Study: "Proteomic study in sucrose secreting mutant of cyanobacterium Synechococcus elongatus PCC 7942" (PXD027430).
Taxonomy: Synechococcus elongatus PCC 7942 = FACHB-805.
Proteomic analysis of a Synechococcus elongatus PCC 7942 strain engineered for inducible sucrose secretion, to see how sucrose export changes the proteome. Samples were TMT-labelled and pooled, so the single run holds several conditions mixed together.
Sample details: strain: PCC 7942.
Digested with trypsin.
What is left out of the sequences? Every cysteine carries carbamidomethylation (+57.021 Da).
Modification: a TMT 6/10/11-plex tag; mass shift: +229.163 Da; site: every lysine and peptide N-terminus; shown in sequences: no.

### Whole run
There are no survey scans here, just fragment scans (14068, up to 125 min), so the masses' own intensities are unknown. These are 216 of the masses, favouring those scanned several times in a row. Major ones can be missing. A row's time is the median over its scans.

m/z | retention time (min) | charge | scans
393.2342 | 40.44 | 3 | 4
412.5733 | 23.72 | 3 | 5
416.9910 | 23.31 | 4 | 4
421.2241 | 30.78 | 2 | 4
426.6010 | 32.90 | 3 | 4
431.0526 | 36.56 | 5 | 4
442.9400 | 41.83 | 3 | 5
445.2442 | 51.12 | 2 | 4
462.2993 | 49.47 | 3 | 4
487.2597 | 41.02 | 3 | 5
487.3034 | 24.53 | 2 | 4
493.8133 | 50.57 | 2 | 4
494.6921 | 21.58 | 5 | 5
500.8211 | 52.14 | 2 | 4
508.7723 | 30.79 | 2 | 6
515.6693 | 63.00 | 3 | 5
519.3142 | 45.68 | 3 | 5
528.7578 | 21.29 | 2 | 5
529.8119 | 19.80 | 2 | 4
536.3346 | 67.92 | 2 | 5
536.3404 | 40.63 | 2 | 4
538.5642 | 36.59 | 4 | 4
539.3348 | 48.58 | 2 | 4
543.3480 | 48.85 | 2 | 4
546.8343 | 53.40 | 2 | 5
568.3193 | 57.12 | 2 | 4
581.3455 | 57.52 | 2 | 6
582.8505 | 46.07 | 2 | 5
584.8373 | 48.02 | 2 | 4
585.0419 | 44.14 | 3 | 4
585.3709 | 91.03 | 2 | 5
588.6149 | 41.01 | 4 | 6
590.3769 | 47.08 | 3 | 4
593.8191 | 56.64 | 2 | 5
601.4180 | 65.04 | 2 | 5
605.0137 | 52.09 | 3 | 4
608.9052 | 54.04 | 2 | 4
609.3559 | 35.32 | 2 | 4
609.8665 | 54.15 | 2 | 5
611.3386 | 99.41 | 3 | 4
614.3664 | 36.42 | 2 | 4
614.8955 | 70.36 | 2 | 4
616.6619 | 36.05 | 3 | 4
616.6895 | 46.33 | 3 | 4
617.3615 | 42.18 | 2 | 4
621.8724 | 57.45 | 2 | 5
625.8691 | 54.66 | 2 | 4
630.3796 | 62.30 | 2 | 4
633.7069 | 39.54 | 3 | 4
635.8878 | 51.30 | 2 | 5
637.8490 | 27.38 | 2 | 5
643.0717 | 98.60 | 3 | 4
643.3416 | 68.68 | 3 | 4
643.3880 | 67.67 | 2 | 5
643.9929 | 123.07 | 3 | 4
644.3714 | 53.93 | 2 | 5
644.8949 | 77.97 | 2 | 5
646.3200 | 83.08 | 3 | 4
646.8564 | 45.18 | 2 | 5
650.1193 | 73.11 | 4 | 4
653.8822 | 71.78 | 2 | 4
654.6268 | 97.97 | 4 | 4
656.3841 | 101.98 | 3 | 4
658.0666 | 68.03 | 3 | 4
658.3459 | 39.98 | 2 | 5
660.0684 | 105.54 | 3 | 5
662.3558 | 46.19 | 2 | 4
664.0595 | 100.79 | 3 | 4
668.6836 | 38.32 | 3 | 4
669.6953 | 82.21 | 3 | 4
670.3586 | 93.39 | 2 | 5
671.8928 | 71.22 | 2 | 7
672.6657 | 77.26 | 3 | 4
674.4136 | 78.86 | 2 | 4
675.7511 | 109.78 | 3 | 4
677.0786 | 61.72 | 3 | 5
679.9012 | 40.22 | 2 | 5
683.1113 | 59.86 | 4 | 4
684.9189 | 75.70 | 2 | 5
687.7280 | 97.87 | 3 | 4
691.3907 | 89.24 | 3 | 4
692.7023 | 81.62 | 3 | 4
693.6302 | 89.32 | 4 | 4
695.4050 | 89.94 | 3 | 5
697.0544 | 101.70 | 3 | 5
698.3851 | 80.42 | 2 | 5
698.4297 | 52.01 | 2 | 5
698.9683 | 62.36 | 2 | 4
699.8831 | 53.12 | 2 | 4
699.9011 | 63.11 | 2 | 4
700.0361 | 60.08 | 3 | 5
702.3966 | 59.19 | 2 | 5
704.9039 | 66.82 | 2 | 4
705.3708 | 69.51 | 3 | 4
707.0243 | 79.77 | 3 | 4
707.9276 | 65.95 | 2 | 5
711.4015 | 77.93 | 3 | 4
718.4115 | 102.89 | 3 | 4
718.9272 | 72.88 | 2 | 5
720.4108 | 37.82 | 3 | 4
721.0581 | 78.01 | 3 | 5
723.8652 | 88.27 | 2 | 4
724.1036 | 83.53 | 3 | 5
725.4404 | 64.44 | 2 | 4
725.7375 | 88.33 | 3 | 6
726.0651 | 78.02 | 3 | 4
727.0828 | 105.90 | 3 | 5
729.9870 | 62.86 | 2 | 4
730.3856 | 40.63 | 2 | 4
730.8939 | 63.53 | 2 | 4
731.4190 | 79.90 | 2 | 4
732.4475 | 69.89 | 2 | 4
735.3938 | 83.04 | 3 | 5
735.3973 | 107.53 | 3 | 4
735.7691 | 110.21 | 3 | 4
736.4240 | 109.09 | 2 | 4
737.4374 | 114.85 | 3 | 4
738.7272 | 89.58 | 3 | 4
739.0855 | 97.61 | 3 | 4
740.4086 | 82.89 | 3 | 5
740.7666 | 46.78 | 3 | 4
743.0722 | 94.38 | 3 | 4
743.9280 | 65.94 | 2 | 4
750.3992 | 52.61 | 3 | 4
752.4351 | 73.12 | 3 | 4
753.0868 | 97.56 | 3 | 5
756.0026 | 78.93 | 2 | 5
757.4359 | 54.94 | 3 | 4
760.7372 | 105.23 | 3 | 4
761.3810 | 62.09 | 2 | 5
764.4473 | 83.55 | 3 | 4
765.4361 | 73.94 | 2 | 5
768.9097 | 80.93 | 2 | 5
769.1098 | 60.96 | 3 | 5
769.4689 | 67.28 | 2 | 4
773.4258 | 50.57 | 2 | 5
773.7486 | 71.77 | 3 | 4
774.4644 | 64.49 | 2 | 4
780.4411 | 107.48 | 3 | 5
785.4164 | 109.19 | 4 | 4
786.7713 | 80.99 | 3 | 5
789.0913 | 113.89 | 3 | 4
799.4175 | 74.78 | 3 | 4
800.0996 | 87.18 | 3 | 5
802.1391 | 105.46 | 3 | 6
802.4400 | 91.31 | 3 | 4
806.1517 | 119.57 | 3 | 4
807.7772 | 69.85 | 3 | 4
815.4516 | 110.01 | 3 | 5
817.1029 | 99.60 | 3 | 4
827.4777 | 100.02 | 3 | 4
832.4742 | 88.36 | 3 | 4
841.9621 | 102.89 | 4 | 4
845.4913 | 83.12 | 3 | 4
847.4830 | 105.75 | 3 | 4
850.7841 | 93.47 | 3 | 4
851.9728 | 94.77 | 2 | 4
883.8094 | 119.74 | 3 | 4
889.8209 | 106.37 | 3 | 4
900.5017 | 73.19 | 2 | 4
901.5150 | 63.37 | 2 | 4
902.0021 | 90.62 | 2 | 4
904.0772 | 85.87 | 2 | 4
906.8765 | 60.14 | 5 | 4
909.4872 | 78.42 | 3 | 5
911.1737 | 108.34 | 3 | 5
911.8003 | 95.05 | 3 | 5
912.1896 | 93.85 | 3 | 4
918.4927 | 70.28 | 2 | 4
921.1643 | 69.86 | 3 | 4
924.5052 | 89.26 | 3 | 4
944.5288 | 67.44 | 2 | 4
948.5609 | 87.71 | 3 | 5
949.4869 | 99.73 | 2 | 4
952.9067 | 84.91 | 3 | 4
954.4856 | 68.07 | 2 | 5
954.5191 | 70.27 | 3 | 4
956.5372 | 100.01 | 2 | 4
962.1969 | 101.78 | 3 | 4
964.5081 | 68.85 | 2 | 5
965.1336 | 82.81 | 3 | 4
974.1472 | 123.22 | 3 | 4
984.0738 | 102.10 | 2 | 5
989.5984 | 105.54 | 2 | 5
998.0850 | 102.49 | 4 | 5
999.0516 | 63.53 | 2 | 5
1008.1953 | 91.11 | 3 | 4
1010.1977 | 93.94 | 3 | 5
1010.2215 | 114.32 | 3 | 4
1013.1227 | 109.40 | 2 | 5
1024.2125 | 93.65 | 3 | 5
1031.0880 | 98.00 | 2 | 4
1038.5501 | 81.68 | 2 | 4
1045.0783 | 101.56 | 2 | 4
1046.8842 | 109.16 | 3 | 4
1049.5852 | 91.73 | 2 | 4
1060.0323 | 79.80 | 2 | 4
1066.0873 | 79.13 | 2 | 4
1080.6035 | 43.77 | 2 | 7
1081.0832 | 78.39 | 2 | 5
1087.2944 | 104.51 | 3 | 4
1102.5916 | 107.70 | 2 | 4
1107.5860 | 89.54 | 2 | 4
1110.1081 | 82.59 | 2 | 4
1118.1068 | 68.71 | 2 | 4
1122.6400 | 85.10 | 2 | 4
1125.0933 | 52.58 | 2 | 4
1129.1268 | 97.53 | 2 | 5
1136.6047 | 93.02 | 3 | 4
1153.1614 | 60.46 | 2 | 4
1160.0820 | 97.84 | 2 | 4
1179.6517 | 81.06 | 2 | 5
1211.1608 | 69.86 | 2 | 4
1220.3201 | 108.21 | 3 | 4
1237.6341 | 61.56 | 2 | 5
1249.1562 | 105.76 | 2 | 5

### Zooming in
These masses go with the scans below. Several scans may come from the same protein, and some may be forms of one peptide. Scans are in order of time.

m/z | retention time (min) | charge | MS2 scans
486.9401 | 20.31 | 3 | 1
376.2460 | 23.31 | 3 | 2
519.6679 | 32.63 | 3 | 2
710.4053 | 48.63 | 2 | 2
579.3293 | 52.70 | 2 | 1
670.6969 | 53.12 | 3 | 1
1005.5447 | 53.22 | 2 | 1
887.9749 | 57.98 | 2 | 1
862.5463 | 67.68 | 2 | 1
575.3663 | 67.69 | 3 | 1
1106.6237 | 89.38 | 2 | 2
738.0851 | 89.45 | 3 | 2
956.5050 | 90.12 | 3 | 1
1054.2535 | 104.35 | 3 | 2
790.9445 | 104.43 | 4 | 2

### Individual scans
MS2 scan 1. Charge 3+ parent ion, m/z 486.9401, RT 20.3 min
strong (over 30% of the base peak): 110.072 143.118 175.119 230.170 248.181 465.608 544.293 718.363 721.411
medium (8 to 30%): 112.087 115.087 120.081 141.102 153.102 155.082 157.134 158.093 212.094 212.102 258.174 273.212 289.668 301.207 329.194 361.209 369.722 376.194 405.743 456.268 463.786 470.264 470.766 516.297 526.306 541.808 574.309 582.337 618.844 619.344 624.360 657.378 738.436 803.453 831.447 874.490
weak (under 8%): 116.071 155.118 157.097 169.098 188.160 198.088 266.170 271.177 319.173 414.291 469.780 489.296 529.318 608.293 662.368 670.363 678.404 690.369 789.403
Peak annotations: 175.119 (y1 +R); 329.194 (y3 +PG); 738.436 (y7); 369.722 (y7^2); 469.780 (y9^2 +SI); 541.808 (y11^2 +GS); 608.293 (b4); 158.093 (y1-17); 624.360 (y6-17); 721.411 (y7-17); 361.209 (y7-17^2); 544.293 (b4-64); 657.378 (b5-64); 465.608 (precursor-64^3); 112.087 (immonium R-17); 230.170 (whole tag)
Possible identities:
  M[Oxidation]GSSIPGVRPGR (99%)

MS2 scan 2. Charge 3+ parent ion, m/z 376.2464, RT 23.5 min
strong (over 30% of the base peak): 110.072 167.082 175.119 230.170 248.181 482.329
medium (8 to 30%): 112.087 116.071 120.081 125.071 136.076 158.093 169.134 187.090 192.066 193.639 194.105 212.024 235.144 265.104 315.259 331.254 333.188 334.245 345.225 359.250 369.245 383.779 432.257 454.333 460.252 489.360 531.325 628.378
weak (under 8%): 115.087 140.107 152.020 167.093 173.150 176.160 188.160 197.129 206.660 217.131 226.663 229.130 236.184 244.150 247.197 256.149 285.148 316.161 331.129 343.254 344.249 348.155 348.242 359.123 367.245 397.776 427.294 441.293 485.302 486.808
Peak annotations: 175.119 (y1 +R); 333.188 (y3 +SA); 432.257 (y4 +V); 531.325 (y5 +V); 628.378 (y6 +P); 193.639 (b1^2 +R); 348.242 (b4^2 +IPV); 397.776 (b5^2 +V); 441.293 (b6^2 +S); 158.093 (y1-17); 229.130 (y2-17); 316.161 (y3-17); 482.329 (b2-17); 112.087 (immonium R-17); 230.170 (whole tag)
Possible identities:
  RIPVVSAR (99%)

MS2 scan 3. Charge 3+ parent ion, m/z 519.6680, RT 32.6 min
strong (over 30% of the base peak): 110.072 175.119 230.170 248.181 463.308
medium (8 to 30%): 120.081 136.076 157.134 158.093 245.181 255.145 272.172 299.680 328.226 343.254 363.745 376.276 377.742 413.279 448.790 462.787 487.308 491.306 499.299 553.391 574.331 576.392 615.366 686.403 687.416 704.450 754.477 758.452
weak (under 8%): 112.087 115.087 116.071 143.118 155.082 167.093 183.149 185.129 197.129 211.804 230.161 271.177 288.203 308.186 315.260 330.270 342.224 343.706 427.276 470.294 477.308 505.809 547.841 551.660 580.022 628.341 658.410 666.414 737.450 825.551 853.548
Peak annotations: 376.276 (y1 +K); 463.308 (y2 +S); 576.392 (y3 +I); 704.450 (y4 +Q); 342.224 (b4^2); 754.477 (b5 +A); 377.742 (b5^2); 853.548 (b6 +V); 427.276 (b6^2); 491.306 (b7^2 +Q); 470.294 (b2-17); 666.414 (b4-17); 737.450 (b5-17); 825.551 (a6); 112.087 (immonium R-17); 230.170 (whole tag)
Possible identities:
  RTPVAVQISK (99%)

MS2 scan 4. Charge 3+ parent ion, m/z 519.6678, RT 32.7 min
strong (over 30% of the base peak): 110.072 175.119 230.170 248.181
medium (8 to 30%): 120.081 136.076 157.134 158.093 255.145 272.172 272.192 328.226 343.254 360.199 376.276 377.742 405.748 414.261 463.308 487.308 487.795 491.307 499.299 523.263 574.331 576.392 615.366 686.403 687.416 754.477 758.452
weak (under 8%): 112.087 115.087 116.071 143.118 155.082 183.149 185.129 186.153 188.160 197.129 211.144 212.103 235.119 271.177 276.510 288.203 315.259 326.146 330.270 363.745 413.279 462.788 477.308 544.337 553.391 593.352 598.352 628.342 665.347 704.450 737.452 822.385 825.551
Same precursor as scan 3 and at about the same time. Shared peaks include that scan's b5, b5^2, b7^2, y1, y2, y3 and y4.
Peak annotations: 376.276 (y1 +K); 463.308 (y2 +S); 576.392 (y3 +I); 704.450 (y4 +Q); 754.477 (b5); 377.742 (b5^2); 491.307 (b7^2 +VQ); 737.452 (b5-17); 112.087 (immonium R-17); 230.170 (whole tag)
Possible identities:
  RTPVAVQISK (99%)

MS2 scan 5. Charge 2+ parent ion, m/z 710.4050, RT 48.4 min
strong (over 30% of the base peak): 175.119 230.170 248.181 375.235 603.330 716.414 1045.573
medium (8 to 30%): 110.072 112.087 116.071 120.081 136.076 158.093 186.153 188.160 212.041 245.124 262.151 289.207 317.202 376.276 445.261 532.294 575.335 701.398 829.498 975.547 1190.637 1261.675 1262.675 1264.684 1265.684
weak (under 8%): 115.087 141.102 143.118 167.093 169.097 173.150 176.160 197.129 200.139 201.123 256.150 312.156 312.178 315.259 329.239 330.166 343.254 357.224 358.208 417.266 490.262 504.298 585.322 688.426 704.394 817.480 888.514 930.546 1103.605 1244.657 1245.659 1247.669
Peak annotations: 175.119 (y1 +R); 262.151 (y2 +S); 375.235 (y3 +L); 490.262 (y4 +D); 704.394 (y6 +LT); 817.480 (y7 +I); 888.514 (y8 +A); 975.547 (y9 +S); 1103.605 (y10 +Q); 317.202 (b1 +S); 445.261 (b2 +Q); 532.294 (b3 +S); 603.330 (b4 +A); 716.414 (b5 +I); 829.498 (b6 +L); 930.546 (b7 +T); 1045.573 (b8 +D); 158.093 (y1-17); 245.124 (y2-17); 357.224 (y3-18); 358.208 (y3-17); 585.322 (b4-18); 289.207 (a1); 417.266 (a2); 504.298 (a3); 575.335 (a4); 701.398 (precursor-18^2); 201.123 (internal LS); 312.156 (internal LTD-18); 330.166 (internal LTD); 112.087 (immonium R-17); 230.170 (whole tag)
Possible identities:
  SQSAILTDLSR (99%)

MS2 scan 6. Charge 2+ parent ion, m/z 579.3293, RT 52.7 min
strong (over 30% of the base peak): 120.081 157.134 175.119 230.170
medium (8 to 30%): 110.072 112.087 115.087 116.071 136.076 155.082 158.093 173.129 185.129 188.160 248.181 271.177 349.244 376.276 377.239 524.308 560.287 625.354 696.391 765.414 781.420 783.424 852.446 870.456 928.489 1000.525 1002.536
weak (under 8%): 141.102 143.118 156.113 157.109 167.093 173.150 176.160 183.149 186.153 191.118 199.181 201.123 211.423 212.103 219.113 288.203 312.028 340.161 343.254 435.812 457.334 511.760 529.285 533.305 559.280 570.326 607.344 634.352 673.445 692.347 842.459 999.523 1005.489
Peak annotations: 175.119 (y1 +R); 288.203 (y2 +L); 533.305 (y5 +ASS); 634.352 (y6 +T); 781.420 (y7 +F); 377.239 (b1 +F); 524.308 (b2 +F); 625.354 (b3 +T); 696.391 (b4 +A); 783.424 (b5 +S); 870.456 (b6 +S); 157.109 (y1-18); 158.093 (y1-17); 271.177 (y2-17); 607.344 (b3-18); 765.414 (b5-18); 852.446 (b6-18); 349.244 (a1); 842.459 (a6); 570.326 (precursor-18^2); 112.087 (immonium R-17); 120.081 (immonium F); 230.170 (whole tag)
Possible identities:
  FFTASSLR (99%)

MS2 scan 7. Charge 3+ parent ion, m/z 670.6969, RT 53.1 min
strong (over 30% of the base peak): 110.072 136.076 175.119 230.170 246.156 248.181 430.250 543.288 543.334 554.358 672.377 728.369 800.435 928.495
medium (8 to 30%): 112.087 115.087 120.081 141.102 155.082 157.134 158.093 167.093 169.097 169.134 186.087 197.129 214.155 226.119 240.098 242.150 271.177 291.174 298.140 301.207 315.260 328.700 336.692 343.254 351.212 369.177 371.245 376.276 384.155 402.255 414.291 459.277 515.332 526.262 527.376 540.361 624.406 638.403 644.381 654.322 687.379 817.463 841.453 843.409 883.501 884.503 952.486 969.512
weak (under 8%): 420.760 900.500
Peak annotations: 175.119 (y1 +R); 246.156 (y2 +A); 543.288 (y5 +PAE); 728.369 (y7 +GQ); 841.453 (y8 +L); 969.512 (y9 +Q); 301.207 (b1 +A); 430.250 (b2 +E); 543.334 (b3 +L); 672.377 (b4 +E); 800.435 (b5 +Q); 928.495 (b6 +Q); 158.093 (y1-17); 526.262 (y5-17); 654.322 (y6-17); 952.486 (y9-17); 402.255 (a2); 644.381 (a4); 900.500 (a6); 141.102 (internal PA-28); 169.097 (internal PA); 186.087 (internal GQ); 214.155 (internal QI-28); 226.119 (internal QP); 242.150 (internal QI); 298.140 (internal PAE); 369.177 (internal PAEA); 112.087 (immonium R-17); 230.170 (whole tag)
Possible identities:
  AELEQQIQLGQPAEAR (99%)

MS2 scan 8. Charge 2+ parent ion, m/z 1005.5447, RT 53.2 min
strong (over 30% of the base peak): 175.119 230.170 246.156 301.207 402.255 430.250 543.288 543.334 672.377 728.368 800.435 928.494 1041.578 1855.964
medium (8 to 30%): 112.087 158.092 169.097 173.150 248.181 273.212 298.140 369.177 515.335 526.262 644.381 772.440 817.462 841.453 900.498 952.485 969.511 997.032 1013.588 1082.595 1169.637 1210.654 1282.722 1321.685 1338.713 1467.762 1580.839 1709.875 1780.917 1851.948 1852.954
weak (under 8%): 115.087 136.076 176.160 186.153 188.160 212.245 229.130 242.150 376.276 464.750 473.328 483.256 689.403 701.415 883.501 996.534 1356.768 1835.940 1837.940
Same neutral mass as scan 7, in a different charge state and at about the same time. The peaks in common include scan 7's b5, b6, y1, y2, y5, y7, y8 and y9.
Peak annotations: 175.119 (y1 +R); 246.156 (y2 +A); 543.288 (y5 +PAE); 728.368 (y7 +GQ); 841.453 (y8 +L); 969.511 (y9 +Q); 1082.595 (y10 +I); 1210.654 (y11 +Q); 1338.713 (y12 +Q); 1467.762 (y13 +E); 1580.839 (y14 +L); 1709.875 (y15 +E); 301.207 (b1 +A); 430.250 (b2 +E); 543.334 (b3 +L); 672.377 (b4 +E); 800.435 (b5 +Q); 928.494 (b6 +Q); 1041.578 (b7 +I); 1169.637 (b8 +Q); 1282.722 (b9 +L); 158.092 (y1-17); 229.130 (y2-17); 526.262 (y5-17); 952.485 (y9-17); 1321.685 (y12-17); 273.212 (a1); 402.255 (a2); 515.335 (a3); 644.381 (a4); 772.440 (a5); 900.498 (a6); 1013.588 (a7); 996.534 (precursor-18^2); 997.032 (precursor-17^2); 169.097 (internal PA); 242.150 (internal QI); 298.140 (internal PAE); 369.177 (internal PAEA); 112.087 (immonium R-17); 230.170 (whole tag)
Possible identities:
  AELEQQIQLGQPAEAR (99%)

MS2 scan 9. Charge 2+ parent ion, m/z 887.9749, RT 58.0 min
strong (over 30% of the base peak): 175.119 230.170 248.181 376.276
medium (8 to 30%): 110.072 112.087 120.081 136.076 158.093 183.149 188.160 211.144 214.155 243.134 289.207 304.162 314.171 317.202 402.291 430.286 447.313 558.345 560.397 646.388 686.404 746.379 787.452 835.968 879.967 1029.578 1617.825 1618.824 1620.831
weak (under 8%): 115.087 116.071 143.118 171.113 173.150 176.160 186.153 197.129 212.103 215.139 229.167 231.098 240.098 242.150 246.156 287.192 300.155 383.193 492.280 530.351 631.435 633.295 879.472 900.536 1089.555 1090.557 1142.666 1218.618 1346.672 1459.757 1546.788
Peak annotations: 175.119 (y1 +R); 633.295 (y6); 746.379 (y7 +L); 1089.555 (y10 +TLE); 317.202 (b1 +S); 430.286 (b2 +L); 558.345 (b3 +Q); 686.404 (b4 +Q); 787.452 (b5 +T); 900.536 (b6 +L); 1029.578 (b7 +E); 1142.666 (b8 +L); 158.093 (y1-17); 289.207 (a1); 402.291 (a2); 530.351 (a3); 879.472 (precursor-17^2); 314.171 (internal ELA); 112.087 (immonium R-17); 230.170 (whole tag); 879.967 (precursor-17^2 iso1); 1090.557 (y10 iso1)
Possible identities:
  SLQQTLELAQSGDR (99%)

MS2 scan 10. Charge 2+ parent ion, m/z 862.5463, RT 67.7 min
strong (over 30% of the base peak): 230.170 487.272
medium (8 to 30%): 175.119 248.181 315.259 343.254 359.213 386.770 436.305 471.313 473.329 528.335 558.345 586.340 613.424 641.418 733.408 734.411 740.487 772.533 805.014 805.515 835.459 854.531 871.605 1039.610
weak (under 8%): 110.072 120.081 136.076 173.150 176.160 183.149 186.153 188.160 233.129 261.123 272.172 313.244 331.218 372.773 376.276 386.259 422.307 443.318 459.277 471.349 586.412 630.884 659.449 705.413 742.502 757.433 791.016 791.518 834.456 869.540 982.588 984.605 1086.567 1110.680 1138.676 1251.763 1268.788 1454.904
Peak annotations: 473.329 (y2 +KP); 586.412 (y3 +L); 742.502 (y5 +GV); 984.605 (y7 +NQ); 343.254 (b1 +L); 471.313 (b2 +Q); 528.335 (b3 +G); 641.418 (b4 +L); 740.487 (b5 +V); 854.531 (b6 +N); 982.588 (b7 +Q); 1039.610 (b8 +G); 1138.676 (b9 +V); 1251.763 (b10 +L); 805.014 (b11^2 +K); 315.259 (a1); 443.318 (a2); 613.424 (a4); 1110.680 (a9); 230.170 (whole tag); 805.515 (b11^2 iso1)
Possible identities:
  LQGLVNQGVLKP (99%)

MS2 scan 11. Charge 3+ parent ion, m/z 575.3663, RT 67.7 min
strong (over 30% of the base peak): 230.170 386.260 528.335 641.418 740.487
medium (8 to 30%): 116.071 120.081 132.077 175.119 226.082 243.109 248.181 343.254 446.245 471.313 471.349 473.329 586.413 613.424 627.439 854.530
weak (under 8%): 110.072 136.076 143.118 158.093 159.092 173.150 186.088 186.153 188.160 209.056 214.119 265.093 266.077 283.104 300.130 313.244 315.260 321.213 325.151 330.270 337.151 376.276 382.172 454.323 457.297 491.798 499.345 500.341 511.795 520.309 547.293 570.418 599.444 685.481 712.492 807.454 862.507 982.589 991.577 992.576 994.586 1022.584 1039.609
The same neutral mass as scan 10, at another charge and at about the same time. Recurring here: that scan's b3, b4, b5, b6, b7, b8, y2 and y3.
Peak annotations: 116.071 (y1 +P); 473.329 (y2 +K); 586.413 (y3 +L); 685.481 (y4 +V); 343.254 (b1 +L); 471.313 (b2 +Q); 528.335 (b3 +G); 641.418 (b4 +L); 740.487 (b5 +V); 854.530 (b6 +N); 982.589 (b7 +Q); 1039.609 (b8 +G); 1022.584 (b8-17); 315.260 (a1); 500.341 (a3); 613.424 (a4); 712.492 (a5); 300.130 (internal NQG); 570.418 (internal VLK); 627.439 (internal GVLK); 230.170 (whole tag)
Possible identities:
  LQGLVNQGVLKP (99%)

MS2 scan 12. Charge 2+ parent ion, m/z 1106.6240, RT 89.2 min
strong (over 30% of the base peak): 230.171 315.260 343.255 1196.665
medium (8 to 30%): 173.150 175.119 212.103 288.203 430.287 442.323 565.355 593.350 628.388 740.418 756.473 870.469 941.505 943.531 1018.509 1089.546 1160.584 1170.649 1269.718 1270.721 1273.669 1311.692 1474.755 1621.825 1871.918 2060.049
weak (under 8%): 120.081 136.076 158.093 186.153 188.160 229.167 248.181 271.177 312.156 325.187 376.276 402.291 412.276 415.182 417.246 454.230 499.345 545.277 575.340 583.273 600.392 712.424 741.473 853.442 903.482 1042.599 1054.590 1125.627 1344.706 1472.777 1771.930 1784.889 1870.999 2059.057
Peak annotations: 175.119 (y1 +R); 288.203 (y2 +L); 756.473 (y6); 1170.649 (y10); 1269.718 (y11 +V); 343.255 (b1 +I); 442.323 (b2 +V); 499.345 (b3 +G); 628.388 (b4 +E); 741.473 (b5 +L); 943.531 (b7 +SD); 1042.599 (b8 +V); 158.093 (y1-17); 271.177 (y2-17); 315.260 (a1); 600.392 (a4); 312.156 (internal DVP); 415.182 (internal PTTD); 230.171 (whole tag); 1270.721 (y11 iso1)
Possible identities:
  IVGELSDVPTTDLLQNLR (99%)

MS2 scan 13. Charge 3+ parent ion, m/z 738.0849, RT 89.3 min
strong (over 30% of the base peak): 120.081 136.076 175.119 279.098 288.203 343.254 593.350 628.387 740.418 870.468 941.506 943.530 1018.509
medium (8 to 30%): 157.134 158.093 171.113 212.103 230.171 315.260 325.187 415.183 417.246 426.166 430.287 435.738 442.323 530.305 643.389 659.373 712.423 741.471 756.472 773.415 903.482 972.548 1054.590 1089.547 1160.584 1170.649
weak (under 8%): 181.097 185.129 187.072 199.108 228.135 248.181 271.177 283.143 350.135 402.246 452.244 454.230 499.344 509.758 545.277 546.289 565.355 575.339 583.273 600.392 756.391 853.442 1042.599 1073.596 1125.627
The same neutral mass as scan 12, in a different charge state and at about the same time. Recurring here: that scan's b4, b5, b7, b8, y1, y2, y6 and y10.
Peak annotations: 175.119 (y1 +R); 288.203 (y2 +L); 402.246 (y3 +N); 530.305 (y4 +Q); 643.389 (y5 +L); 756.472 (y6 +L); 972.548 (y8 +TD); 1073.596 (y9 +T); 1170.649 (y10 +P); 343.254 (b1 +I); 442.323 (b2 +V); 499.344 (b3 +G); 628.387 (b4 +E); 741.471 (b5 +L); 943.530 (b7 +SD); 1042.599 (b8 +V); 158.093 (y1-17); 271.177 (y2-17); 315.260 (a1); 600.392 (a4); 415.183 (internal PTTD); 230.171 (whole tag)
Possible identities:
  IVGELSDVPTTDLLQNLR (99%)

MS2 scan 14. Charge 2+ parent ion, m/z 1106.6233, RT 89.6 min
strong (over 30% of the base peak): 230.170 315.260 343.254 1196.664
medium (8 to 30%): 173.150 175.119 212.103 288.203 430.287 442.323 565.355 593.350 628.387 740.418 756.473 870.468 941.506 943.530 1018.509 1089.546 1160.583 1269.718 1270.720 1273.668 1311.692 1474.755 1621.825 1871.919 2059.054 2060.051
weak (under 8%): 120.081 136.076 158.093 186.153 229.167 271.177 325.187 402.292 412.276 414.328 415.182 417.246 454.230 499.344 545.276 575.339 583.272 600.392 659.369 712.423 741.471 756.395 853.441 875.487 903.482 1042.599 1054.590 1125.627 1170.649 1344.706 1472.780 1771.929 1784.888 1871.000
The same neutral mass as scan 13, in a different charge state and at about the same time. Recurring here: scan 13's b4, b5, b7, b8, y1, y2, y6 and y10.
Peak annotations: 175.119 (y1 +R); 288.203 (y2 +L); 756.473 (y6); 1170.649 (y10); 1269.718 (y11 +V); 343.254 (b1 +I); 442.323 (b2 +V); 499.344 (b3 +G); 628.387 (b4 +E); 741.471 (b5 +L); 943.530 (b7 +SD); 1042.599 (b8 +V); 158.093 (y1-17); 271.177 (y2-17); 315.260 (a1); 414.328 (a2); 600.392 (a4); 415.182 (internal PTTD); 230.170 (whole tag); 1270.720 (y11 iso1)
Possible identities:
  IVGELSDVPTTDLLQNLR (99%)

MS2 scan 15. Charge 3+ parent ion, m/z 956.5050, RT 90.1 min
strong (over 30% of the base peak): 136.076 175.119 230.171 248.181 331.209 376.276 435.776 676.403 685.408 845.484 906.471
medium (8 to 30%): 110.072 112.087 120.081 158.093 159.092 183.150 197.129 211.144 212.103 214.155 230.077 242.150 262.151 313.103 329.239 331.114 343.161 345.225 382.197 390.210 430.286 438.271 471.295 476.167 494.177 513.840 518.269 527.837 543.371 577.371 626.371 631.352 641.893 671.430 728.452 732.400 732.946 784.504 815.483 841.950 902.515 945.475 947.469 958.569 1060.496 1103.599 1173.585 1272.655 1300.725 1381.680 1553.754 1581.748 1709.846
Peak annotations: 175.119 (y1 +R); 262.151 (y2 +S); 390.210 (y3 +Q); 518.269 (y4 +Q); 631.352 (y5 +L); 732.400 (y6 +T); 845.484 (y7 +L); 958.569 (y8 +L); 1300.725 (y11 +NDL); 329.239 (b1 +V); 430.286 (b2 +T); 543.371 (b3 +L); 671.430 (b4 +Q); 728.452 (b5 +G); 815.483 (b6 +S); 902.515 (b7 +S); 1103.599 (b9 +SN); 1381.680 (b11 +YD); 158.093 (y1-17); 343.161 (internal NDL); 112.087 (immonium R-17); 136.076 (immonium Y); 230.171 (whole tag)
Possible identities:
  VTLQGSSSNYDSVNDLLLTLQQSR (99%)

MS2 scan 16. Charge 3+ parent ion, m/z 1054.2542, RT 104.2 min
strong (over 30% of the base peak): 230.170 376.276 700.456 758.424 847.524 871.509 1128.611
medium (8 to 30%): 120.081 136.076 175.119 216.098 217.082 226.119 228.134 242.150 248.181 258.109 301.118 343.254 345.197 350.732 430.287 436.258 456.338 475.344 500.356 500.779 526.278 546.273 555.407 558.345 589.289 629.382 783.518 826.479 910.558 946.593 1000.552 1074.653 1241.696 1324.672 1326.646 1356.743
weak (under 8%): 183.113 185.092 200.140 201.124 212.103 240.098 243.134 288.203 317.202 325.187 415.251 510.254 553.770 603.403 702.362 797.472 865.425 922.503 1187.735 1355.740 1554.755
Peak annotations: 376.276 (y1 +K); 475.344 (y2 +V); 603.403 (y3 +Q); 700.456 (y4 +P); 350.732 (y4^2); 847.524 (y5 +F); 946.593 (y6 +V); 1074.653 (y7 +Q); 1187.735 (y8 +I); 317.202 (b1 +S); 430.287 (b2 +I); 558.345 (b3 +Q); 629.382 (b4 +A); 758.424 (b5 +E); 871.509 (b6 +I); 1000.552 (b7 +E); 1128.611 (b8 +Q); 1241.696 (b9 +I); 1355.740 (b10 +N); 183.113 (internal SL-18); 200.140 (internal IN-28); 201.124 (internal SL); 216.098 (internal NT); 217.082 (internal TD); 226.119 (internal PQ); 228.134 (internal IN); 240.098 (internal EQ-18); 242.150 (internal IQ); 243.134 (internal EI); 258.109 (internal EQ); 325.187 (internal PQV); 120.081 (immonium F); 230.170 (whole tag); 1356.743 (b10 iso1)
Possible identities:
  SIQAEIEQINTDTTSLIQVFPQVK (99%)

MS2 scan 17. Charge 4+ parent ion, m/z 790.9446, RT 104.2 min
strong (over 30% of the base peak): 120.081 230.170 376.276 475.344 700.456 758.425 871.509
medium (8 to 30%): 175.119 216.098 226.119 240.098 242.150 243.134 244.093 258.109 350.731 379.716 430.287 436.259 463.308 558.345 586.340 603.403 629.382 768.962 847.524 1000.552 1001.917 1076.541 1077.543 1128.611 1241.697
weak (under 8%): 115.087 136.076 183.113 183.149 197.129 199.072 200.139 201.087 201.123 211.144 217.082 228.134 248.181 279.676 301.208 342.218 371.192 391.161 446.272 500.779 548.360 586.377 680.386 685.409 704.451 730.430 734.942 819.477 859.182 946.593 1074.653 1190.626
Same neutral mass as scan 16, at another charge and at about the same time. Recurring here: that scan's y1, y2, y3, y4, y4^2, y5, y6 and y7.
Peak annotations: 376.276 (y1 +K); 475.344 (y2 +V); 603.403 (y3 +Q); 700.456 (y4 +P); 350.731 (y4^2); 847.524 (y5 +F); 946.593 (y6 +V); 1074.653 (y7 +Q); 430.287 (b2 +SI); 558.345 (b3 +Q); 629.382 (b4 +A); 758.425 (b5 +E); 871.509 (b6 +I); 1000.552 (b7 +E); 1128.611 (b8 +Q); 1241.697 (b9 +I); 586.377 (y3-17); 342.218 (y4-17^2); 730.430 (a5); 183.113 (internal SL-18); 199.072 (internal TD-18); 200.139 (internal IN-28); 201.087 (internal AE); 201.123 (internal SL); 216.098 (internal NT); 217.082 (internal TD); 226.119 (internal PQ); 228.134 (internal IN); 240.098 (internal EQ-18); 242.150 (internal IQ); 243.134 (internal EI); 258.109 (internal EQ); 371.192 (internal IEQ); 120.081 (immonium F); 230.170 (whole tag)
Possible identities:
  SIQAEIEQINTDTTSLIQVFPQVK (99%)

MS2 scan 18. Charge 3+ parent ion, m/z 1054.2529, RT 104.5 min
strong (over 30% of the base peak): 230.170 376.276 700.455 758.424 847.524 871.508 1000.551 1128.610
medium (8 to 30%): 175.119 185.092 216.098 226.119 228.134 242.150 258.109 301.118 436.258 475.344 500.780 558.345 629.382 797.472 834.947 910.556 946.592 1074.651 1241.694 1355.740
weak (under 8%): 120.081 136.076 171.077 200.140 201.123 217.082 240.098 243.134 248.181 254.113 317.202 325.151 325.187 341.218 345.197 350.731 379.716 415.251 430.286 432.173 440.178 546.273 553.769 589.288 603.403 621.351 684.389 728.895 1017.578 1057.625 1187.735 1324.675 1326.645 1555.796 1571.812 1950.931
The same precursor as scan 16 and at about the same time. Recurring here: that scan's y2, y3, y4, y4^2, y5, y6, y7 and y8.
Peak annotations: 376.276 (y1 +K); 475.344 (y2 +V); 603.403 (y3 +Q); 700.455 (y4 +P); 350.731 (y4^2); 847.524 (y5 +F); 946.592 (y6 +V); 1074.651 (y7 +Q); 1187.735 (y8 +I); 317.202 (b1 +S); 430.286 (b2 +I); 558.345 (b3 +Q); 629.382 (b4 +A); 758.424 (b5 +E); 871.508 (b6 +I); 1000.551 (b7 +E); 1128.610 (b8 +Q); 1241.694 (b9 +I); 1355.740 (b10 +N); 1571.812 (b12 +TD); 1057.625 (y7-17); 200.140 (internal IN-28); 201.123 (internal SL); 216.098 (internal NT); 217.082 (internal TD); 226.119 (internal PQ); 228.134 (internal IN); 240.098 (internal EQ-18); 242.150 (internal IQ); 243.134 (internal EI); 258.109 (internal EQ); 325.187 (internal PQV); 341.218 (internal IQV); 432.173 (internal NTDT); 120.081 (immonium F); 230.170 (whole tag)
Possible identities:
  SIQAEIEQINTDTTSLIQVFPQVK (99%)

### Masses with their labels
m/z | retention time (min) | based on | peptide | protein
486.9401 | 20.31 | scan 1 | M[Oxidation]GSSIPGVRPGR | secY
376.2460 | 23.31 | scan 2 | RIPVVSAR | secY
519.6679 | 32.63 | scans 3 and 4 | RTPVAVQISK | Tfp pilus assembly protein PilN-like (Q31KD7)
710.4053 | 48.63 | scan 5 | SQSAILTDLSR | Tfp pilus assembly protein PilN-like (Q31KD7)
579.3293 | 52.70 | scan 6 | FFTASSLR | Tfp pilus assembly protein PilN-like (Q31KD7)
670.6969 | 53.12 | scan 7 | AELEQQIQLGQPAEAR | Tfp pilus assembly protein PilN-like (Q31KD7)
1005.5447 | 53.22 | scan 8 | AELEQQIQLGQPAEAR | Tfp pilus assembly protein PilN-like (Q31KD7)
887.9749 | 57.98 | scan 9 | SLQQTLELAQSGDR | secY
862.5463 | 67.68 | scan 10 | LQGLVNQGVLKP | Tfp pilus assembly protein PilN-like (Q31KD7)
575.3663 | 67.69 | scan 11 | LQGLVNQGVLKP | Tfp pilus assembly protein PilN-like (Q31KD7)
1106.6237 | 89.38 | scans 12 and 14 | IVGELSDVPTTDLLQNLR | Tfp pilus assembly protein PilN-like (Q31KD7)
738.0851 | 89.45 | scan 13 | IVGELSDVPTTDLLQNLR | Tfp pilus assembly protein PilN-like (Q31KD7)
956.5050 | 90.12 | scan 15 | VTLQGSSSNYDSVNDLLLTLQQSR | Tfp pilus assembly protein PilN-like (Q31KD7)
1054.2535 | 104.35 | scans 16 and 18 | SIQAEIEQINTDTTSLIQVFPQVK | Tfp pilus assembly protein PilN-like (Q31KD7)
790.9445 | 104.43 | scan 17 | SIQAEIEQINTDTTSLIQVFPQVK | Tfp pilus assembly protein PilN-like (Q31KD7)

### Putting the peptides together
- Scans 1, 2 and 9: 3 peptides of Protein translocase subunit SecY (secY, P0A4H0). These scans cover residues 204-217, 246-253 and 351-362 of its 439 residues.
- Scans 3, 4, 5, 6, 7, 8, 10, 11, 12, 13, 14, 15, 16, 17 and 18: 8 peptides of Tfp pilus assembly protein PilN-like (Synpcc7942_2452, Q31KD7). These scans cover residues 70-85, 88-132, 140-171, 199-216 and 227-238 of its 238 residues.